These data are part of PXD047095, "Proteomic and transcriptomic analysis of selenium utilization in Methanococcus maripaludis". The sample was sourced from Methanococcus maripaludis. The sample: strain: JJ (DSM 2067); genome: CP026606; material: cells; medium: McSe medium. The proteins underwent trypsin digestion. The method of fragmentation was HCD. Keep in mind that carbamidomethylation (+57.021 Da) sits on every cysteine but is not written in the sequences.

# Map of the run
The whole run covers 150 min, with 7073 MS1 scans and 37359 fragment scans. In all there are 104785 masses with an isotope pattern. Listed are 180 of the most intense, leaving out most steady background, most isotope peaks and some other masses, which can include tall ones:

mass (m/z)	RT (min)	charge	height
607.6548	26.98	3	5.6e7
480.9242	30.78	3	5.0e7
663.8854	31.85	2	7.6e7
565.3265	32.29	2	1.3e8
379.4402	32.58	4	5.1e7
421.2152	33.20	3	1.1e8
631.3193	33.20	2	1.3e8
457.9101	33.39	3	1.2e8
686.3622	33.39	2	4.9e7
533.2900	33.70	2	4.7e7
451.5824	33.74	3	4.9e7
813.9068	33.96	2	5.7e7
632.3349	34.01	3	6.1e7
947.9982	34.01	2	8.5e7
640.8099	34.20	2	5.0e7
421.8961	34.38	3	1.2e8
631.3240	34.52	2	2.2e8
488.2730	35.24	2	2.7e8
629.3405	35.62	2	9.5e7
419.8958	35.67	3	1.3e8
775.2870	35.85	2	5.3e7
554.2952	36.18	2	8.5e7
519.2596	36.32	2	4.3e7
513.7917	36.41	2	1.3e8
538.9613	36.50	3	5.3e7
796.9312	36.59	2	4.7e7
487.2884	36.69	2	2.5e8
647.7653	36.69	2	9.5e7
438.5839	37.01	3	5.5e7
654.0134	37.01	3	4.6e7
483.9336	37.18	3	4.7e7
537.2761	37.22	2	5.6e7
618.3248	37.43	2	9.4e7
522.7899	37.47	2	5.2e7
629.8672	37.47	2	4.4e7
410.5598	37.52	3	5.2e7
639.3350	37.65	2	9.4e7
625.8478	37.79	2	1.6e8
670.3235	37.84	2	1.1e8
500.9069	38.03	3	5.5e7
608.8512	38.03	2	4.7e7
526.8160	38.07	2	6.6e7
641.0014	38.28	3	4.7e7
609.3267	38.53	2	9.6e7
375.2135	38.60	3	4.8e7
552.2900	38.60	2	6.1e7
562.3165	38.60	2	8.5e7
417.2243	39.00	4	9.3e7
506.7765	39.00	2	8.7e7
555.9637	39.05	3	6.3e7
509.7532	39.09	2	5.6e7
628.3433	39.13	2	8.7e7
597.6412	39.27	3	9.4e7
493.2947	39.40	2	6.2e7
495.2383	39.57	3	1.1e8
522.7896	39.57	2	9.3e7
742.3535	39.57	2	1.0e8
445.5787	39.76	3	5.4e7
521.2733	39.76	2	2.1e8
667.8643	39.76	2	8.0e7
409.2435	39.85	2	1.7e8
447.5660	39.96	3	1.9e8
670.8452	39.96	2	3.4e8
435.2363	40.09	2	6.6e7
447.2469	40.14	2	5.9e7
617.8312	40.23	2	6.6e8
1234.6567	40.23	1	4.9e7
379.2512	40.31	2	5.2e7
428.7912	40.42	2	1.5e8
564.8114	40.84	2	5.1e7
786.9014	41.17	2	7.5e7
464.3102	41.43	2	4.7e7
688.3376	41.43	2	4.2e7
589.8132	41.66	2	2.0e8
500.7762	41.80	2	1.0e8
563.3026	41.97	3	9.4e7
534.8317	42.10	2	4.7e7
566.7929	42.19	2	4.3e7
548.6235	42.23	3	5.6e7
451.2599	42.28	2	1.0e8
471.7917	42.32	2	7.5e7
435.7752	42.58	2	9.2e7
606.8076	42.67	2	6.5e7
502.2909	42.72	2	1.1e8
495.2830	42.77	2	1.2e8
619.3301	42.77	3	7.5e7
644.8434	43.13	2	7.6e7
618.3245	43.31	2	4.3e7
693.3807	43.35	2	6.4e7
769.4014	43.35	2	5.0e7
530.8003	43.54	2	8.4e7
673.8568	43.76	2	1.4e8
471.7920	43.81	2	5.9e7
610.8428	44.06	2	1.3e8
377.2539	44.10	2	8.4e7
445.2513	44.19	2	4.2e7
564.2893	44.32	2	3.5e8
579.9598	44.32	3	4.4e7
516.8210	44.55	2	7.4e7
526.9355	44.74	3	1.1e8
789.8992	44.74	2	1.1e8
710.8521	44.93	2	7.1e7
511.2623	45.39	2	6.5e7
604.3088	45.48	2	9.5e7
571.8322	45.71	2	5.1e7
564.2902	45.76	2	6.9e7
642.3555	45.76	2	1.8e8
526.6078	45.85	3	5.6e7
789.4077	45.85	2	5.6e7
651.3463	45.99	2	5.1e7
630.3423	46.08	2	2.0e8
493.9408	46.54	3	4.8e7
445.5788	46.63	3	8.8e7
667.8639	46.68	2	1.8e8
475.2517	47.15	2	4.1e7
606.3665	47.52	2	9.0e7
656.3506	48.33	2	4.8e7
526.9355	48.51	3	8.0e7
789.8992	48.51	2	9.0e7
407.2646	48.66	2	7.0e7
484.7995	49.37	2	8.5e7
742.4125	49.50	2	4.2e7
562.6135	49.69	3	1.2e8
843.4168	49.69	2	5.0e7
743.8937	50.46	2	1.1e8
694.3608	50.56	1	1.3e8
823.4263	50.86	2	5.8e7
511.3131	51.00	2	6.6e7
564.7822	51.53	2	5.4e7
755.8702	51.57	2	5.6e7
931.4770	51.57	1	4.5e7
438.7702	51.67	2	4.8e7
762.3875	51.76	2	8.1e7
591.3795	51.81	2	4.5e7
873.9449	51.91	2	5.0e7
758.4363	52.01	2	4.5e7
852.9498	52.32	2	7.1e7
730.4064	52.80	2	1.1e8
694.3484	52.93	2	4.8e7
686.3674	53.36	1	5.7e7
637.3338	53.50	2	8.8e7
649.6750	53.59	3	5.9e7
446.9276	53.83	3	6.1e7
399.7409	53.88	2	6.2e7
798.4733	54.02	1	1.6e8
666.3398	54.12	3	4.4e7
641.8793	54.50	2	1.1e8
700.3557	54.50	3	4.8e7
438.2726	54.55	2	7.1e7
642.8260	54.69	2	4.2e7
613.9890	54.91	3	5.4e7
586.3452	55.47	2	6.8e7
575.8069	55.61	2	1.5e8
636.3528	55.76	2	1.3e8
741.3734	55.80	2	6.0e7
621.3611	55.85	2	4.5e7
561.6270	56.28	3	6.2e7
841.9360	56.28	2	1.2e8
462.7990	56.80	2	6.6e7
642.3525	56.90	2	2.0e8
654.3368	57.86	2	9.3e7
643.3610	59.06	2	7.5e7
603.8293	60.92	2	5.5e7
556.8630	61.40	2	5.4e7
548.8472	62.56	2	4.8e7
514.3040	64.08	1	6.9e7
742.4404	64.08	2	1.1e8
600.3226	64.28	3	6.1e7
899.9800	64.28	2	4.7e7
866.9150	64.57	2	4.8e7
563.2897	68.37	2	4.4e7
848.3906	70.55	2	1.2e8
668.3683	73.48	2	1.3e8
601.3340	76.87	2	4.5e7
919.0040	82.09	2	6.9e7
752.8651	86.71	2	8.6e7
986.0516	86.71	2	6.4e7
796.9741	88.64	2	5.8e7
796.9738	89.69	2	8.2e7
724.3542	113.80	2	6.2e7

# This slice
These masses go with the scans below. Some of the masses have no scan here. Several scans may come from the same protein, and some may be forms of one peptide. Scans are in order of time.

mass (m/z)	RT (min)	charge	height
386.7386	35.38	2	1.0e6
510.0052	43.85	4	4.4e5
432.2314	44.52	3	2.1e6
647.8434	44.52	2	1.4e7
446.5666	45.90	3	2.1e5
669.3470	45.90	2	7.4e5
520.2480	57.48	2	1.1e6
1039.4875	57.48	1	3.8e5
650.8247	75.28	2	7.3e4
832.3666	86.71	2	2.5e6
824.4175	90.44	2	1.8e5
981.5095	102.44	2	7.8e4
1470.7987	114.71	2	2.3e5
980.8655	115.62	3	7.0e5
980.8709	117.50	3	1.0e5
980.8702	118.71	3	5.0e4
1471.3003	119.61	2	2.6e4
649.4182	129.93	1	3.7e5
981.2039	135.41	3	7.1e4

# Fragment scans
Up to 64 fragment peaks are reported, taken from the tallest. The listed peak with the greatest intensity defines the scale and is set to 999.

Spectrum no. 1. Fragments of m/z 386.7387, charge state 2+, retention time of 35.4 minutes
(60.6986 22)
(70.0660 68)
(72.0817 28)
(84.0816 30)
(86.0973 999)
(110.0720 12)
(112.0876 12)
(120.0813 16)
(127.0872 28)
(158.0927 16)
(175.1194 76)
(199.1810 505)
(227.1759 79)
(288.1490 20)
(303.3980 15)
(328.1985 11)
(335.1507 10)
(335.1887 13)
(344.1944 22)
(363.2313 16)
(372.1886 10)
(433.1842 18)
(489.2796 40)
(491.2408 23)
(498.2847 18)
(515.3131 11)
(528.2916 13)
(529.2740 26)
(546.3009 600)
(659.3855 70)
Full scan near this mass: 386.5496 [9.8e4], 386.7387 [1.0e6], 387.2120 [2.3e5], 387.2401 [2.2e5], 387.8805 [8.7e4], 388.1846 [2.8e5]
Peptide call: LLGGSGLR 95%
Source protein: 5-formaminoimidazole-4-carboxamide-1-(beta)-D-ribofuranosyl 5'-monophosphate synthetase (purP, Q6LXH8)
Peak labels:
* 86.10 = imm(L/I)
* 112.09 = imm(R-NH3)
* 158.09 = y1-NH3
* 175.12 = y1
* 199.18 = a2
* 227.18 = b2
* 328.20 = y3-NH3
* 489.28 = y5
* 528.29 = y6-H2O
* 529.27 = y6-NH3
* 546.30 = y6
* 659.39 = y7

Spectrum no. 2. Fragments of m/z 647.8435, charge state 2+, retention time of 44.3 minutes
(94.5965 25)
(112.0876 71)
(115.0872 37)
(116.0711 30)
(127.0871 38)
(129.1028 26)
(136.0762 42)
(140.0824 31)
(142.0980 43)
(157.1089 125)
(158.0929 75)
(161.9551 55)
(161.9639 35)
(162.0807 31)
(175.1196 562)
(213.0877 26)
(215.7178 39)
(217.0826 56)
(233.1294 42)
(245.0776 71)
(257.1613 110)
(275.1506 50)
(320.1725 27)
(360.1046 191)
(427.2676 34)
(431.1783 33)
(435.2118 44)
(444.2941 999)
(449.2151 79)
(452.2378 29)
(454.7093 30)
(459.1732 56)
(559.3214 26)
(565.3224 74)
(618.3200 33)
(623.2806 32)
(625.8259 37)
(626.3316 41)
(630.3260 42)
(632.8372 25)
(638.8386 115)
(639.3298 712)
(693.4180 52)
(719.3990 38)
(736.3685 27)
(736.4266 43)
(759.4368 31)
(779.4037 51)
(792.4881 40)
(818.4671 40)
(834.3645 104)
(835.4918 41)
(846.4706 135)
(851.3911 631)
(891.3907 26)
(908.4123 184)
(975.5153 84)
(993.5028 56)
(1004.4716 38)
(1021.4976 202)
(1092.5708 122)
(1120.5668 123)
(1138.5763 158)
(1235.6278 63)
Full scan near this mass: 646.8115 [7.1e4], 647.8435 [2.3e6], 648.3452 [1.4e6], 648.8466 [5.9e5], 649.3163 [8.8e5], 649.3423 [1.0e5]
Peptide call: RYESSIDGLVR 99%
Source protein: 5-formaminoimidazole-4-carboxamide-1-(beta)-D-ribofuranosyl 5'-monophosphate synthetase (purP, Q6LXH8)
Peak labels:
* 112.09 = imm(R-NH3)
* 136.08 = imm(Y)
* 157.11 = y1-H2O
* 158.09 = y1-NH3
* 175.12 = y1
* 217.08 = ES internal
* 257.16 = y2-NH3
* 320.17 = b2
* 427.27 = y4-NH3
* 444.29 = y4
* 449.22 = b3
* 454.71 = b8^2+
* 559.32 = y5
* 623.28 = b5
* 638.84 = p-H2O^2+
* 639.33 = p-NH3^2+
* 736.37 = b6
* 759.44 = y7
* 834.36 = b7-NH3
* 846.47 = y8
* 851.39 = b7
* 891.39 = b8-NH3
* 908.41 = b8
* 975.52 = y9
* 993.50 = a9
* 1004.47 = b9-NH3
* 1021.50 = b9
* 1092.57 = a10
* 1120.57 = b10
* 1138.58 = y10

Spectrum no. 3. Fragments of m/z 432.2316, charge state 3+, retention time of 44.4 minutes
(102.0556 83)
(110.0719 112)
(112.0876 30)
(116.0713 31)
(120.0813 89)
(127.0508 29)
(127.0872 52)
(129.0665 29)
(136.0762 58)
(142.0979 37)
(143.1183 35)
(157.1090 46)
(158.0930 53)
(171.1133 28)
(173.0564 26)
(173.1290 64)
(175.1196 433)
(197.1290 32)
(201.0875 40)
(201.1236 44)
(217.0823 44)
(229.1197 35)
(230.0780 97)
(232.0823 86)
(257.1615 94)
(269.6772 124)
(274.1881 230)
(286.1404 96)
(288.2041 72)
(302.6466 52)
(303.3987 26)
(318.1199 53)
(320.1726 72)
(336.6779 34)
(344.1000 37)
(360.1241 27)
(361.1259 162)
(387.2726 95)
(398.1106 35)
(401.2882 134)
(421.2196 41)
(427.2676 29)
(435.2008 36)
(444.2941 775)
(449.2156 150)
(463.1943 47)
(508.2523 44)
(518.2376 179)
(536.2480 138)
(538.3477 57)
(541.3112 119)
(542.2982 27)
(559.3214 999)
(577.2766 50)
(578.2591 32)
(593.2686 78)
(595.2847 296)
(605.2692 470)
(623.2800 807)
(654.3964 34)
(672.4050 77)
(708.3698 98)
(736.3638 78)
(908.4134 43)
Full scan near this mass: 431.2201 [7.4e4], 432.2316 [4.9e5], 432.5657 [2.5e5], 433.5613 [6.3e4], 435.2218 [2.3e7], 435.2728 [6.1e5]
Same neutral mass as scan 2, at another charge and at about the same time. Recurring here: scan 2's b2, b3, b5, b6, b8, y1, y4 and y5.
Peptide call: RYESSIDGLVR 99%
Source protein: 5-formaminoimidazole-4-carboxamide-1-(beta)-D-ribofuranosyl 5'-monophosphate synthetase (purP, Q6LXH8)
Peak labels:
* 102.06 = imm(E)
* 112.09 = imm(R-NH3)
* 136.08 = imm(Y)
* 143.12 = GL-CO internal
* 157.11 = y1-H2O
* 158.09 = y1-NH3
* 171.11 = GL internal
* 173.06 = DG internal
* 173.13 = SI-CO internal
* 175.12 = y1
* 201.12 = SI internal
* 217.08 = ES internal
* 229.12 = ID internal
* 257.16 = y2-NH3
* 274.19 = y2
* 286.14 = IDG internal
* 320.17 = b2
* 387.27 = y3
* 421.22 = a3
* 427.27 = y4-NH3
* 444.29 = y4
* 449.22 = b3
* 508.25 = a4
* 518.24 = b4-H2O
* 536.25 = b4
* 541.31 = y5-H2O
* 542.30 = y5-NH3
* 559.32 = y5
* 595.28 = a5
* 605.27 = b5-H2O
* 623.28 = b5
* 654.40 = y6-H2O
* 672.41 = y6
* 708.37 = a6
* 736.36 = b6
* 908.41 = b8

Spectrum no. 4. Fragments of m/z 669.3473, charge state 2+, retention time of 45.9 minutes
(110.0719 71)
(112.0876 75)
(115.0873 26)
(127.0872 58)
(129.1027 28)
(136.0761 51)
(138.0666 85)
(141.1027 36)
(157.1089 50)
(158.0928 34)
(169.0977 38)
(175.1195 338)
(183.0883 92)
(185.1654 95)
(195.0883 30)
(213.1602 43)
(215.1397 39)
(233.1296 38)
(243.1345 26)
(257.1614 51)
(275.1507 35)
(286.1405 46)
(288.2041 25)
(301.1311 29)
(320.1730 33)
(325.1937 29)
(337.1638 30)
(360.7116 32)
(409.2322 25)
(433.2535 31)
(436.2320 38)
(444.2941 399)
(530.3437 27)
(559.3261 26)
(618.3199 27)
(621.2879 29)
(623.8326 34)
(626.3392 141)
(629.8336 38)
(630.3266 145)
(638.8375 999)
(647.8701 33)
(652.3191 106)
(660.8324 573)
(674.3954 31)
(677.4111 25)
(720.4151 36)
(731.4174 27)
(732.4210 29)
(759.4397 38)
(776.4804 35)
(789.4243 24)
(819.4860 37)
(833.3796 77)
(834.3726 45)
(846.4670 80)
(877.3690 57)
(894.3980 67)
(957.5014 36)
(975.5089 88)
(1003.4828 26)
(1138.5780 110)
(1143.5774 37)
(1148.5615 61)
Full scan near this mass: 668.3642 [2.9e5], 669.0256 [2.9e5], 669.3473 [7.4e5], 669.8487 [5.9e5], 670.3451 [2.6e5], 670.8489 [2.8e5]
Relative to scan 3, the neutral mass is about 43.01 Da heavier. Shared peaks include scan 3's y1, y4 and y5.
Peptide call: (carb)-RYESSIDGLVR 85%
Source protein: 5-formaminoimidazole-4-carboxamide-1-(beta)-D-ribofuranosyl 5'-monophosphate synthetase (purP, Q6LXH8)
Peak labels:
* 112.09 = imm(R-NH3)
* 136.08 = imm(Y)
* 157.11 = y1-H2O
* 158.09 = y1-NH3
* 175.12 = y1
* 257.16 = y2-NH3
* 286.14 = IDG internal
* 444.29 = y4
* 559.33 = y5
* 660.83 = p-NH3^2+
* 759.44 = y7
* 846.47 = y8
* 877.37 = b7-NH3
* 894.40 = b7
* 957.50 = y9-H2O
* 975.51 = y9
* 1138.58 = y10

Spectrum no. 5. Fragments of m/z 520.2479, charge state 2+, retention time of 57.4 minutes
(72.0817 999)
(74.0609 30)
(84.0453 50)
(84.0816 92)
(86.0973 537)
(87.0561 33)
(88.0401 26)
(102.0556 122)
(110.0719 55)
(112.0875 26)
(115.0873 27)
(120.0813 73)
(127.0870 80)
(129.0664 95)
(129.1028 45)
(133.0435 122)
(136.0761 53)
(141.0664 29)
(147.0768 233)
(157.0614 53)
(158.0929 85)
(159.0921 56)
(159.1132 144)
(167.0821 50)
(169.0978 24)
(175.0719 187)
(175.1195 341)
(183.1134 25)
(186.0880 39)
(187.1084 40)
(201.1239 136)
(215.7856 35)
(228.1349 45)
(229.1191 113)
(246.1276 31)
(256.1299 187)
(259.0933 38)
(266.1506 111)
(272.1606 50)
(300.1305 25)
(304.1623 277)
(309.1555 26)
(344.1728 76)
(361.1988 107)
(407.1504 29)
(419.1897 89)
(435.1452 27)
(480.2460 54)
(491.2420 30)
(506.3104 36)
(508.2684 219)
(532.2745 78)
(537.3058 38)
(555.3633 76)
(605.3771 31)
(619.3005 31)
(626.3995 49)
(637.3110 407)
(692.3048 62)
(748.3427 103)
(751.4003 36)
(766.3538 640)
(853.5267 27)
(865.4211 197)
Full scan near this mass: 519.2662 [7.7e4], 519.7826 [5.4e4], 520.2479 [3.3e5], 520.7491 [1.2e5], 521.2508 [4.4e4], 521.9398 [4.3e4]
Peptide call: SSVEEFWR 99%
Source protein: 5-formaminoimidazole-4-carboxamide-1-(beta)-D-ribofuranosyl 5'-monophosphate synthetase (purP, Q6LXH8)
Peak labels:
* 72.08 = imm(V)
* 84.05 = imm(E-H2O)
* 102.06 = imm(E)
* 112.09 = imm(R-NH3)
* 120.08 = imm(F)
* 147.08 = a2
* 157.06 = b2-H2O
* 158.09 = y1-NH3
* 159.09 = imm(W)
* 159.11 = SV-CO internal
* 169.10 = SV-H2O internal
* 175.07 = b2
* 175.12 = y1
* 187.11 = SV internal
* 201.12 = VE-CO internal
* 229.12 = VE internal
* 256.13 = b3-H2O
* 259.09 = EE internal
* 344.17 = y2-NH3
* 361.20 = y2
* 491.24 = y3-NH3
* 508.27 = y3
* 619.30 = y4-H2O
* 637.31 = y4
* 748.34 = y5-H2O
* 766.35 = y5
* 865.42 = y6

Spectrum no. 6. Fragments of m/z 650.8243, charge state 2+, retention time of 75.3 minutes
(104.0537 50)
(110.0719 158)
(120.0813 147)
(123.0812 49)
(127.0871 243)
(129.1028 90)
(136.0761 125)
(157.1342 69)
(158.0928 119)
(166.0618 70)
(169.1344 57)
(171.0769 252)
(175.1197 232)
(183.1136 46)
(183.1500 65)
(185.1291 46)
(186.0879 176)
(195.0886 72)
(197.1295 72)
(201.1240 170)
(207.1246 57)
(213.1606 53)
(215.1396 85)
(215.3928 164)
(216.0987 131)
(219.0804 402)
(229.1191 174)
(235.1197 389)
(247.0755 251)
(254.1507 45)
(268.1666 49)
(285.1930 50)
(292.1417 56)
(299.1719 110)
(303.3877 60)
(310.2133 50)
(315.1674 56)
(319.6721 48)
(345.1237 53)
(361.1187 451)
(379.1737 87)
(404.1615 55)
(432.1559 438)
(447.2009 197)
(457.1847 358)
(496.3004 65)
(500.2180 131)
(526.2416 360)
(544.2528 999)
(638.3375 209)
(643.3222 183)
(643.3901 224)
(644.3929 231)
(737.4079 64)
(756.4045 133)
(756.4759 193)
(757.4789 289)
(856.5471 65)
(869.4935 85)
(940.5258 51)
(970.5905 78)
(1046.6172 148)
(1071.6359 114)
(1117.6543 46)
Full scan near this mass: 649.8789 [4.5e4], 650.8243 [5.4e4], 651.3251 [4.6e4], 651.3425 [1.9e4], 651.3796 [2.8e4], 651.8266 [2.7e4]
Peptide call: DMNAIIVPHGSF 99%
Source protein: 5-formaminoimidazole-4-carboxamide-1-(beta)-D-ribofuranosyl 5'-monophosphate synthetase (purP, Q6LXH8)
Peak labels:
* 104.05 = imm(M)
* 110.07 = imm(H)
* 120.08 = imm(F)
* 219.08 = a2
* 247.08 = b2
* 292.14 = PHG internal
* 299.17 = NAI internal
* 310.21 = IVP internal
* 361.12 = b3
* 379.17 = PHGS internal
* 404.16 = a4
* 432.16 = b4
* 447.20 = y4
* 526.24 = y5-H2O
* 544.25 = y5
* 643.32 = y6
* 756.40 = y7
* 869.49 = y8
* 940.53 = y9

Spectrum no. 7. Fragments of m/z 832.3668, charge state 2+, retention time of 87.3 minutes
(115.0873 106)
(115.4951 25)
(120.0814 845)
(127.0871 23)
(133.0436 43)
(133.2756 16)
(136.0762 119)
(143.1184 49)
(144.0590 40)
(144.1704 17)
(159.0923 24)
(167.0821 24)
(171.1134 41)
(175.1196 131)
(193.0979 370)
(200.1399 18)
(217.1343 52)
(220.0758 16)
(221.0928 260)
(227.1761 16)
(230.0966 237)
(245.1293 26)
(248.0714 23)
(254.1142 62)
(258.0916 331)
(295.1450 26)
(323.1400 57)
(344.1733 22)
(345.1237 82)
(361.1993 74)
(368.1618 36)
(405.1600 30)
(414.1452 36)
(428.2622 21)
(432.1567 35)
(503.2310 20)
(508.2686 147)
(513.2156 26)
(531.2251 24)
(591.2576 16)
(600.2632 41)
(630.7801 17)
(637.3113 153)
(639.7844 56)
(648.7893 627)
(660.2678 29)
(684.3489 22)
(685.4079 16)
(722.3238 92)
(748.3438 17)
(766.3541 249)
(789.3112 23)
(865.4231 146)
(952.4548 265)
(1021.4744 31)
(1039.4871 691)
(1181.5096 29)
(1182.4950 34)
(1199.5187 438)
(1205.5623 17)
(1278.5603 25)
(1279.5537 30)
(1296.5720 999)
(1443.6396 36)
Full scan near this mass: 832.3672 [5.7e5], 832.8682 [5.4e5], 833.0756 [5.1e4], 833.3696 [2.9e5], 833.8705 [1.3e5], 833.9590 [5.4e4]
Compared with scan 5, this peptide measures about 624.24 Da heavier. Shared peaks include scan 5's y1, y2, y3, y4, y5 and y6.
Peptide call: GYFPCSSVEEFWR 99%
Source protein: 5-formaminoimidazole-4-carboxamide-1-(beta)-D-ribofuranosyl 5'-monophosphate synthetase (purP, Q6LXH8)
Peak labels:
* 120.08 = imm(F)
* 133.04 = imm(C(cam))
* 136.08 = imm(Y)
* 159.09 = imm(W)
* 175.12 = y1
* 193.10 = a2
* 217.13 = FP-CO internal
* 220.08 = CS-CO internal
* 221.09 = b2
* 230.10 = PC-CO internal
* 245.13 = FP internal
* 248.07 = CS internal
* 258.09 = PC internal
* 344.17 = y2-NH3
* 345.12 = PCS internal
* 361.20 = y2
* 368.16 = b3
* 405.16 = FPC internal
* 432.16 = PCSS internal
* 508.27 = y3
* 531.23 = PCSSV internal
* 591.26 = y9-H2O^2+
* 600.26 = y9^2+
* 637.31 = y4
* 639.78 = y10-H2O^2+
* 648.79 = y10^2+
* 660.27 = PCSSVE internal
* 722.32 = y11^2+
* 748.34 = y5-H2O
* 766.35 = y5
* 865.42 = y6
* 952.45 = y7
* 1021.47 = y8-H2O
* 1039.49 = y8
* 1181.51 = y9-H2O
* 1182.50 = y9-NH3
* 1199.52 = y9
* 1278.56 = y10-H2O
* 1279.55 = y10-NH3
* 1296.57 = y10
* 1443.64 = y11

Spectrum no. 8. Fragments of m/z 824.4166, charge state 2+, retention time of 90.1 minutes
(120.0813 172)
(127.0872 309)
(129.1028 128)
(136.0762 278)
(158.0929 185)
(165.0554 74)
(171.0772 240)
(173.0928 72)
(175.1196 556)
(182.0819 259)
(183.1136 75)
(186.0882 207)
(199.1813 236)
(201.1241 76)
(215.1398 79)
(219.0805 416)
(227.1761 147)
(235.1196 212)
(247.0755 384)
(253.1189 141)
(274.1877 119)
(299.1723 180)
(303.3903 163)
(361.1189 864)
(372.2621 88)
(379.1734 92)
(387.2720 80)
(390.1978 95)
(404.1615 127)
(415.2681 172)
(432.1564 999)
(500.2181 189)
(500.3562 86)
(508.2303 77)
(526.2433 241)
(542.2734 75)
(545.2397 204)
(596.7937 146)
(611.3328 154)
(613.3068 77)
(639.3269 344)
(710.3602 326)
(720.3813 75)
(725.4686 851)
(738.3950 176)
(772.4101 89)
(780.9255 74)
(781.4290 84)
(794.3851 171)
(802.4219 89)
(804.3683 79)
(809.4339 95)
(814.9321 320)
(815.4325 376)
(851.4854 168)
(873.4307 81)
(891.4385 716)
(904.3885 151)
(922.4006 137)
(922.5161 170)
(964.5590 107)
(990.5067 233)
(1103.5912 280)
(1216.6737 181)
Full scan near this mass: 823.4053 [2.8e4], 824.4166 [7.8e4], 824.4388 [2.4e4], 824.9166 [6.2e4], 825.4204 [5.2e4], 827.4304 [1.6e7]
Compared with scan 6, the neutral mass is about 347.18 Da heavier. Shared peaks include scan 6's b2, b3 and b4. Moved by the same mass: scan 6's y4 to 794.39 (y7 here), y5 to 891.44 (y8 here), y6 to 990.51 (y9 here), y7 to 1103.59 (y10 here), y8 to 1216.67 (y11 here).
Peptide call: DMNAIIVPHGSFIAY 99%
Source protein: 5-formaminoimidazole-4-carboxamide-1-(beta)-D-ribofuranosyl 5'-monophosphate synthetase (purP, Q6LXH8)
Peak labels:
* 120.08 = imm(F)
* 136.08 = imm(Y)
* 182.08 = y1
* 219.08 = a2
* 247.08 = b2
* 253.12 = y2
* 299.17 = NAI internal
* 361.12 = b3
* 379.17 = PHGS internal
* 404.16 = a4
* 432.16 = b4
* 526.24 = PHGSF internal
* 545.24 = b5
* 639.33 = PHGSFI internal
* 794.39 = y7
* 873.43 = y8-H2O
* 891.44 = y8
* 990.51 = y9
* 1103.59 = y10
* 1216.67 = y11

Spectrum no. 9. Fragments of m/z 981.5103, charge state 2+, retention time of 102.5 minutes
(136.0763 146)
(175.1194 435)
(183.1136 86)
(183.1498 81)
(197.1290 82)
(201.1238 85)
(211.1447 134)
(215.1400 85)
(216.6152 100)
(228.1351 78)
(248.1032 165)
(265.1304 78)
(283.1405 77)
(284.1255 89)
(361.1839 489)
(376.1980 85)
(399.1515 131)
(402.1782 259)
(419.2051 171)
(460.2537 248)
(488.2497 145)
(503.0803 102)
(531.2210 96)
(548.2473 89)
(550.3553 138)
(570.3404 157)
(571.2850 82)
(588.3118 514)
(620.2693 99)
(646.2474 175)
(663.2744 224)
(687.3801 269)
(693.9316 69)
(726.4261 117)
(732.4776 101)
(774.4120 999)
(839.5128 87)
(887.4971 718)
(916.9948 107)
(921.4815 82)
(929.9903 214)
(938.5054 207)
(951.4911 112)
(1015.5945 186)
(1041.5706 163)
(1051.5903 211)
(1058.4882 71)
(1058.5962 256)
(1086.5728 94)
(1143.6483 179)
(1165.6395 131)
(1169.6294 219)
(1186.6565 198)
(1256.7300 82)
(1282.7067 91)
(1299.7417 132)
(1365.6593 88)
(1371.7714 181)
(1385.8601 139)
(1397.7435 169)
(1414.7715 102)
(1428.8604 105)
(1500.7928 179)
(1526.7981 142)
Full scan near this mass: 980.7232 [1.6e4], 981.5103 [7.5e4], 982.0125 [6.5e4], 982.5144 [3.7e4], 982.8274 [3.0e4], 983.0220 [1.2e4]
Peptide call: VPM(ox)FGN(deam)RAILRWEAER 50%
Source protein: 5-formaminoimidazole-4-carboxamide-1-(beta)-D-ribofuranosyl 5'-monophosphate synthetase (purP, Q6LXH8), if the peptide is right
Peak labels:
* 175.12 = y1
* 197.13 = b2
* 548.25 = b5
* 646.25 = b6-NH3
* 663.27 = b6
* 1143.65 = y9
* 1282.71 = y10-NH3
* 1299.74 = y10
* 1397.74 = y11-NH3
* 1414.77 = y11

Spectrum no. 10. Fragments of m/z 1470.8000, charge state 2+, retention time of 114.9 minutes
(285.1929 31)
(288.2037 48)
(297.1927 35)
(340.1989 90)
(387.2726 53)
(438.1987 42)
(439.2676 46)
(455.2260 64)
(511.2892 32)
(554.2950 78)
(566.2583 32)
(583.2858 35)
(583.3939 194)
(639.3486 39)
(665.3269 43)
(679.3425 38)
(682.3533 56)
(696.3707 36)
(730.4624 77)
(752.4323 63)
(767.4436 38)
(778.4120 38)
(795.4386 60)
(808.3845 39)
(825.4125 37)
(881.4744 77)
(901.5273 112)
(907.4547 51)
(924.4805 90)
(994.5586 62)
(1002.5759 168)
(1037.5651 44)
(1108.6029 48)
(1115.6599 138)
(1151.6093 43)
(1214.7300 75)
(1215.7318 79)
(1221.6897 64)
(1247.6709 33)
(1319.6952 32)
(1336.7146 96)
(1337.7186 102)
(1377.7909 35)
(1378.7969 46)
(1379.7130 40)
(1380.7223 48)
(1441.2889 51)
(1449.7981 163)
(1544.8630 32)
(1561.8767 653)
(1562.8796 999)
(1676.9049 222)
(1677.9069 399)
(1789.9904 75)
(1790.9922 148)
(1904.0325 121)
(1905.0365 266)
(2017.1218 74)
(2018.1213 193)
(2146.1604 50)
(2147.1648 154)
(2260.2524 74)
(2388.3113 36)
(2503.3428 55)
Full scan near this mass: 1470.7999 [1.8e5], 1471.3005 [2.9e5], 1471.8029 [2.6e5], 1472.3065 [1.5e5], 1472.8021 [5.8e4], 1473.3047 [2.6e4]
Peptide call: VPAK(carb)DQLELNIDPSYVITGNFPVVIR 80% / (carb)-VPAKDQLELNIDPSYVITGNFPVVIR 10%
Positional isomers that this scan does not fully resolve.
Source protein: a variant or close relative of 5-formaminoimidazole-4-carboxamide-1-(beta)-D-ribofuranosyl 5'-monophosphate synthetase (purP, Q6LXH8)
Peak labels for the leading candidate:
* 288.20 = y2
* 340.20 = PAK(carb) internal
* 387.27 = y3
* 439.27 = b4
* 455.23 = PAK(carb)D internal
* 554.30 = b5
* 583.29 = PAK(carb)DQ internal
* 583.39 = y5
* 665.33 = b6-NH3
* 682.35 = b6
* 696.37 = PAK(carb)DQL internal
* 730.46 = y6
* 767.44 = a7
* 778.41 = b7-NH3
* 795.44 = b7
* 901.53 = y8
* 907.45 = b8-NH3
* 924.48 = b8
* 1002.58 = y9
* 1037.57 = b9
* 1115.66 = y10
* 1151.61 = b10
* 1214.73 = y11
* 1215.73 = y11 iso1
* 1247.67 = b11-NH3
* 1377.79 = y12
* 1378.80 = y12 iso1
* 1379.71 = b12
* 1380.72 = b12 iso1
* 1544.86 = y14-NH3
* 1561.88 = y14
* 1562.88 = y14 iso1
* 1676.90 = y15
* 1677.91 = y15 iso1
* 1789.99 = y16
* 1790.99 = y16 iso1
* 1904.03 = y17
* 1905.04 = y17 iso1
* 2017.12 = y18
* 2146.16 = y19

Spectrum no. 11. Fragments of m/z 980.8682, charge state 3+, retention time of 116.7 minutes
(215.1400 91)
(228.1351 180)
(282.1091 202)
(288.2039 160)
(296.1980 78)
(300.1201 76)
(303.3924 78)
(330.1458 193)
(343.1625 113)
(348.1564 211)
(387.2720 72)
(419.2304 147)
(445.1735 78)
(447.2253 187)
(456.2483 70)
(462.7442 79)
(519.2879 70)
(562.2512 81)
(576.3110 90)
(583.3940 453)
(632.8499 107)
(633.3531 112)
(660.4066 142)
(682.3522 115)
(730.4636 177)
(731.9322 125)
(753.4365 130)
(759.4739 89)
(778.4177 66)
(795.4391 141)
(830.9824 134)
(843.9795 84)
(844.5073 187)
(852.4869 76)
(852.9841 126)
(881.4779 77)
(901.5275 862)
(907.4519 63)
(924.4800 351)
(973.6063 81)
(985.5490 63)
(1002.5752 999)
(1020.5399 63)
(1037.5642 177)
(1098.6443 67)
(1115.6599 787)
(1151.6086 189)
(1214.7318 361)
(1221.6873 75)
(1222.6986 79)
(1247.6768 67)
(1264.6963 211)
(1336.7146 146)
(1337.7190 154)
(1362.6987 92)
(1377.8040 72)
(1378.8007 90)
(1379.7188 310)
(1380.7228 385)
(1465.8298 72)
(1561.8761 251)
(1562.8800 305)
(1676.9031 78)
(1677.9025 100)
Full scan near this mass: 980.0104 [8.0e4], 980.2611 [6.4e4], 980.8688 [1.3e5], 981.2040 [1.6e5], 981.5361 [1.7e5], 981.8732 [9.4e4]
Peptide call: (carb)-VPAKDQLELNIDPSYVITGNFPVVIR 60% / VPAK(carb)DQLELNIDPSYVITGNFPVVIR 10%
Positional isomers that this scan does not fully resolve.
Source protein: a variant or close relative of 5-formaminoimidazole-4-carboxamide-1-(beta)-D-ribofuranosyl 5'-monophosphate synthetase (purP, Q6LXH8), if the peptide is right
Peak labels for the leading candidate:
* 215.14 = IT internal
* 228.14 = LN internal
* 282.11 = DPS-H2O internal
* 288.20 = y2
* 296.20 = PVV internal
* 300.12 = DPS internal
* 330.15 = PSY-H2O internal
* 343.16 = NID internal
* 348.16 = PSY internal
* 387.27 = y3
* 447.23 = PSYV internal
* 456.25 = LNID internal
* 462.74 = b8^2+
* 519.29 = b9^2+
* 576.31 = b10^2+
* 583.39 = y5
* 632.85 = b11^2+
* 633.35 = b11^2+ iso1
* 682.35 = b6
* 730.46 = y6
* 778.42 = b7-NH3
* 795.44 = b7
* 844.51 = y7
* 901.53 = y8
* 907.45 = b8-NH3
* 924.48 = b8
* 985.55 = y9-NH3
* 1002.58 = y9
* 1020.54 = b18^2+
* 1037.56 = b9
* 1115.66 = y10
* 1151.61 = b10
* 1214.73 = y11
* 1247.68 = b11-NH3
* 1264.70 = b11
* 1362.70 = b12-NH3
* 1377.80 = y12
* 1378.80 = y12 iso1
* 1379.72 = b12
* 1380.72 = b12 iso1
* 1561.88 = y14
* 1562.88 = y14 iso1
* 1676.90 = y15
* 1677.90 = y15 iso1

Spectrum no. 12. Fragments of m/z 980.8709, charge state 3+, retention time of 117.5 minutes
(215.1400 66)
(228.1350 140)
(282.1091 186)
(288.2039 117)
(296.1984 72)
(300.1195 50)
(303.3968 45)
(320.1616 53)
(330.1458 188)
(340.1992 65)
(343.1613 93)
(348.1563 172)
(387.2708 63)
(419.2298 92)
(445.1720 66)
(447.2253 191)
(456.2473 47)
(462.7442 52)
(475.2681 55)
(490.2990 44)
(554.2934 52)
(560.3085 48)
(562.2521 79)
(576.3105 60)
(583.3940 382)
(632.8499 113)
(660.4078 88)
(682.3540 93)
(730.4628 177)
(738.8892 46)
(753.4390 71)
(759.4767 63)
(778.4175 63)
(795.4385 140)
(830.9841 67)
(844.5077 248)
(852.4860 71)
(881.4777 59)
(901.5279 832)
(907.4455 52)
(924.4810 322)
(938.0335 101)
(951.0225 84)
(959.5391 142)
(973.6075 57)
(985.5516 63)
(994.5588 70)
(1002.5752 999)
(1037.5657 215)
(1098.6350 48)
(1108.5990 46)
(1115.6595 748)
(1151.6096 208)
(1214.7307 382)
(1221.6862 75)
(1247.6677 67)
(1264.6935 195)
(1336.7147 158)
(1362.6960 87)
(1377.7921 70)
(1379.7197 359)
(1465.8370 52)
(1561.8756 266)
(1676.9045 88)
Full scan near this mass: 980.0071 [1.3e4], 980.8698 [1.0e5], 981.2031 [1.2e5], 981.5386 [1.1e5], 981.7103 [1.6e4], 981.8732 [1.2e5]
Peptide call: (carb)-VPAKDQLELNIDPSYVITGNFPVVIR 50% / VPAK(carb)DQLELNIDPSYVITGNFPVVIR 5%
Positional isomers that this scan does not fully resolve.
Source protein: a variant or close relative of 5-formaminoimidazole-4-carboxamide-1-(beta)-D-ribofuranosyl 5'-monophosphate synthetase (purP, Q6LXH8), if the peptide is right
Peak labels for the leading candidate:
* 215.14 = IT internal
* 228.14 = LN internal
* 282.11 = DPS-H2O internal
* 288.20 = y2
* 296.20 = PVV internal
* 300.12 = DPS internal
* 330.15 = PSY-H2O internal
* 343.16 = NID internal
* 348.16 = PSY internal
* 387.27 = y3
* 447.23 = PSYV internal
* 456.25 = LNID internal
* 462.74 = b8^2+
* 554.29 = b5
* 560.31 = PSYVI internal
* 576.31 = b10^2+
* 583.39 = y5
* 632.85 = b11^2+
* 682.35 = b6
* 730.46 = y6
* 738.89 = b13^2+
* 778.42 = b7-NH3
* 795.44 = b7
* 844.51 = y7
* 901.53 = y8
* 907.45 = b8-NH3
* 924.48 = b8
* 985.55 = y9-NH3
* 1002.58 = y9
* 1037.57 = b9
* 1098.64 = y10-NH3
* 1115.66 = y10
* 1151.61 = b10
* 1214.73 = y11
* 1247.67 = b11-NH3
* 1264.69 = b11
* 1362.70 = b12-NH3
* 1377.79 = y12
* 1379.72 = b12
* 1561.88 = y14
* 1676.90 = y15

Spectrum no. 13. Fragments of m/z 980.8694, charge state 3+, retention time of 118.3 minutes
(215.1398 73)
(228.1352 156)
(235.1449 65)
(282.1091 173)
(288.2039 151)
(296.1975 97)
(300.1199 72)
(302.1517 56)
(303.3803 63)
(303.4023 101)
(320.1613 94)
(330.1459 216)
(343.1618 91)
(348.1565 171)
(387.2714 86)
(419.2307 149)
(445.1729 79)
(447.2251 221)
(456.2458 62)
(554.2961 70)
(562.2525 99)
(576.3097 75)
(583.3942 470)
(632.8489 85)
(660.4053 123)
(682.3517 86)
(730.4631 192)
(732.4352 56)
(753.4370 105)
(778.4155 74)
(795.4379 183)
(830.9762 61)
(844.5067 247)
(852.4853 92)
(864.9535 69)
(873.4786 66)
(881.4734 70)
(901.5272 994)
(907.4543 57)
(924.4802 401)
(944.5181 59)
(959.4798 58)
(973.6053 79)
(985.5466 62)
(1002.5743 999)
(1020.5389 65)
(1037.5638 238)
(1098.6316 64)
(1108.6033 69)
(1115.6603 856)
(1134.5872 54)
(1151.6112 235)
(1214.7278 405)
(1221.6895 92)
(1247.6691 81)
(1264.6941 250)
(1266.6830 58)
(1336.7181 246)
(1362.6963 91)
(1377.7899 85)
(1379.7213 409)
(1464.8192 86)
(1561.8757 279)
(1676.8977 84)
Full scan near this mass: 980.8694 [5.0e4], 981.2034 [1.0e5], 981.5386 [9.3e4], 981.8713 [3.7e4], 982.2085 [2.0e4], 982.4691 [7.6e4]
Peptide call: (carb)-VPAKDQLELNIDPSYVITGNFPVVIR 70% / VPAK(carb)DQLELNIDPSYVITGNFPVVIR 10%
Positional isomers that this scan does not fully resolve.
Source protein: a variant or close relative of 5-formaminoimidazole-4-carboxamide-1-(beta)-D-ribofuranosyl 5'-monophosphate synthetase (purP, Q6LXH8), if the peptide is right
Peak labels for the leading candidate:
* 215.14 = IT internal
* 228.14 = LN internal
* 282.11 = DPS-H2O internal
* 288.20 = y2
* 296.20 = PVV internal
* 300.12 = DPS internal
* 330.15 = PSY-H2O internal
* 343.16 = NID internal
* 348.16 = PSY internal
* 387.27 = y3
* 447.23 = PSYV internal
* 456.25 = LNID internal
* 554.30 = b5
* 576.31 = b10^2+
* 583.39 = y5
* 632.85 = b11^2+
* 682.35 = b6
* 730.46 = y6
* 778.42 = b7-NH3
* 795.44 = b7
* 844.51 = y7
* 901.53 = y8
* 907.45 = b8-NH3
* 924.48 = b8
* 985.55 = y9-NH3
* 1002.57 = y9
* 1020.54 = b18^2+
* 1037.56 = b9
* 1098.63 = y10-NH3
* 1115.66 = y10
* 1134.59 = b10-NH3
* 1151.61 = b10
* 1214.73 = y11
* 1247.67 = b11-NH3
* 1264.69 = b11
* 1362.70 = b12-NH3
* 1377.79 = y12
* 1379.72 = b12
* 1464.82 = y13
* 1561.88 = y14
* 1676.90 = y15

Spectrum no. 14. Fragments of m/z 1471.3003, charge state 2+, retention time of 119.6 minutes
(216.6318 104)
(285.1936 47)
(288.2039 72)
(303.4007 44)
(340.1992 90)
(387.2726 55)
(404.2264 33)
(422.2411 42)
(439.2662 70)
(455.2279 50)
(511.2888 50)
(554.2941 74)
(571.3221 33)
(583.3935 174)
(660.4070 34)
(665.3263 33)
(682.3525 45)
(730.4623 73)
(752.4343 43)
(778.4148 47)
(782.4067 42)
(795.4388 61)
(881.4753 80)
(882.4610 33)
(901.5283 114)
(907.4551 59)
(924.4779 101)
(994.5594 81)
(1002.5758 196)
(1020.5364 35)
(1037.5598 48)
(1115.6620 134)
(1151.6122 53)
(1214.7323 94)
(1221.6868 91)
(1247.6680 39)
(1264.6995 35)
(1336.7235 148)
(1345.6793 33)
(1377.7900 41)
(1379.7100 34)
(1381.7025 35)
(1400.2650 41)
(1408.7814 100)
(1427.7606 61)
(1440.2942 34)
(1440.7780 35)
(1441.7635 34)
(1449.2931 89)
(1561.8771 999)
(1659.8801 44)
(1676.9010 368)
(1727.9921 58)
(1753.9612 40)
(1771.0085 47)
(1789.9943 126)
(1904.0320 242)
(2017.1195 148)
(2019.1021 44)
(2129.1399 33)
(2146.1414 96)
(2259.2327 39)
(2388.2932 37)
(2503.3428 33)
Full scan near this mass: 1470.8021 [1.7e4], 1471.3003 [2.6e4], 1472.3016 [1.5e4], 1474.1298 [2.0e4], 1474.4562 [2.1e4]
Peptide call: VPAK(carb)DQLELDIDPSYVITGNFPVVIR 75% / (carb)-VPAKDQLELDIDPSYVITGNFPVVIR 15%
Positional isomers that this scan does not fully resolve.
Source protein: 5-formaminoimidazole-4-carboxamide-1-(beta)-D-ribofuranosyl 5'-monophosphate synthetase (purP, Q6LXH8)
Peak labels for the leading candidate:
* 288.20 = y2
* 340.20 = PAK(carb) internal
* 387.27 = y3
* 422.24 = b4-NH3
* 439.27 = b4
* 455.23 = PAK(carb)D internal
* 554.29 = b5
* 583.39 = y5
* 665.33 = b6-NH3
* 682.35 = b6
* 730.46 = y6
* 778.41 = b7-NH3
* 795.44 = b7
* 901.53 = y8
* 907.46 = b8-NH3
* 924.48 = b8
* 1002.58 = y9
* 1020.54 = b9-NH3
* 1037.56 = b9
* 1115.66 = y10
* 1214.73 = y11
* 1247.67 = b11-H2O
* 1377.79 = y12
* 1561.88 = y14
* 1659.88 = y15-NH3
* 1676.90 = y15
* 1789.99 = y16
* 2129.14 = y19-H2O
* 2388.29 = y21

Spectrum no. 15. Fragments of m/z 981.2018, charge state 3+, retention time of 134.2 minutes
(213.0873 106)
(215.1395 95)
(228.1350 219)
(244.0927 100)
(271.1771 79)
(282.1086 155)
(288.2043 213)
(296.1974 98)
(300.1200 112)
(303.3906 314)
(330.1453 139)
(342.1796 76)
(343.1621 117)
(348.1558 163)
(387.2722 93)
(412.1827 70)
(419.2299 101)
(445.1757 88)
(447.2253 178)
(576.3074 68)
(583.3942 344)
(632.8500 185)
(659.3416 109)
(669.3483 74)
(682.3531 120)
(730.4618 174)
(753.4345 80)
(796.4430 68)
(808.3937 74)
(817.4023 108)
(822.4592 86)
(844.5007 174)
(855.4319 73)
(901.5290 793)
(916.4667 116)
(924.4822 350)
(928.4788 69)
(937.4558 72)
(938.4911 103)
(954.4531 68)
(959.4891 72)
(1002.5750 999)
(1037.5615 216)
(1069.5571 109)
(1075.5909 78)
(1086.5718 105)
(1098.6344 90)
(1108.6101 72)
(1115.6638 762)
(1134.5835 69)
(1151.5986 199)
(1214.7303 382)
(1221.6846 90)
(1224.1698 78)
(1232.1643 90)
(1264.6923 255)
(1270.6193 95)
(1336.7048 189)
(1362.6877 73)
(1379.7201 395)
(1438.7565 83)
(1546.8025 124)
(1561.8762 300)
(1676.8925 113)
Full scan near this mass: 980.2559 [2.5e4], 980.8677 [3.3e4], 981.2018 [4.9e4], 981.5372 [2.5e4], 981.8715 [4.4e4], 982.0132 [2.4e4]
Peptide call: VPAK(carb)DQLELDIDPSYVITGNFPVVIR 80% / (carb)-VPAKDQLELDIDPSYVITGNFPVVIR 10%
Positional isomers that this scan does not fully resolve.
Source protein: 5-formaminoimidazole-4-carboxamide-1-(beta)-D-ribofuranosyl 5'-monophosphate synthetase (purP, Q6LXH8)
Peak labels for the leading candidate:
* 213.09 = DP internal
* 215.14 = IT internal
* 244.09 = DQ internal
* 271.18 = y2-NH3
* 282.11 = DPS-H2O internal
* 288.20 = y2
* 296.20 = PVV internal
* 300.12 = DPS internal
* 330.15 = PSY-H2O internal
* 348.16 = PSY internal
* 387.27 = y3
* 447.23 = PSYV internal
* 583.39 = y5
* 682.35 = b6
* 730.46 = y6
* 844.50 = y7
* 855.43 = b15-H2O^2+
* 901.53 = y8
* 924.48 = b8
* 1002.58 = y9
* 1037.56 = b9
* 1098.63 = y10-NH3
* 1115.66 = y10
* 1134.58 = b10-H2O
* 1214.73 = y11
* 1362.69 = b12-H2O
* 1561.88 = y14
* 1676.89 = y15

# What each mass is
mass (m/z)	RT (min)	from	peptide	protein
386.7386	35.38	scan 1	LLGGSGLR	purP
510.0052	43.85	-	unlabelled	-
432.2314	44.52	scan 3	RYESSIDGLVR	purP
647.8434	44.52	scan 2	RYESSIDGLVR	purP
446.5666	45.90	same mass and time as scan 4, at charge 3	(carb)-RYESSIDGLVR	purP
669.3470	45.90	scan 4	(carb)-RYESSIDGLVR	purP
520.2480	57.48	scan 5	SSVEEFWR	purP
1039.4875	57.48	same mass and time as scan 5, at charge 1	SSVEEFWR	purP
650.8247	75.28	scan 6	DMNAIIVPHGSF	purP
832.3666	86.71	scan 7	GYFPCSSVEEFWR	purP
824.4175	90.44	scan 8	DMNAIIVPHGSFIAY	purP
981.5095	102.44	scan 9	VPM(ox)FGN(deam)RAILRWEAER (uncertain)	purP, if the peptide is right
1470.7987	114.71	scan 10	VPAK(carb)DQLELNIDPSYVITGNFPVVIR (site uncertain)	a variant or close relative of purP
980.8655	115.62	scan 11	(carb)-VPAKDQLELNIDPSYVITGNFPVVIR (uncertain)	a variant or close relative of purP, if the peptide is right
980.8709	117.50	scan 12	(carb)-VPAKDQLELNIDPSYVITGNFPVVIR (only a guess)	a variant or close relative of purP, if the peptide is right
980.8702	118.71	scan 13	(carb)-VPAKDQLELNIDPSYVITGNFPVVIR (uncertain)	a variant or close relative of purP, if the peptide is right
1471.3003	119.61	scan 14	VPAK(carb)DQLELDIDPSYVITGNFPVVIR (site uncertain)	purP
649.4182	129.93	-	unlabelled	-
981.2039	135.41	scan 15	VPAK(carb)DQLELDIDPSYVITGNFPVVIR (site uncertain)	purP

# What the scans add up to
- Scans 1, 2, 3, 4, 5, 6, 7, 8, 10, 14 and 15: 8 peptides of 5-formaminoimidazole-4-carboxamide-1-(beta)-D-ribofuranosyl 5'-monophosphate synthetase (purP, Q6LXH8) or of its close relatives. Scans 9, 11, 12 and 13 may belong here too.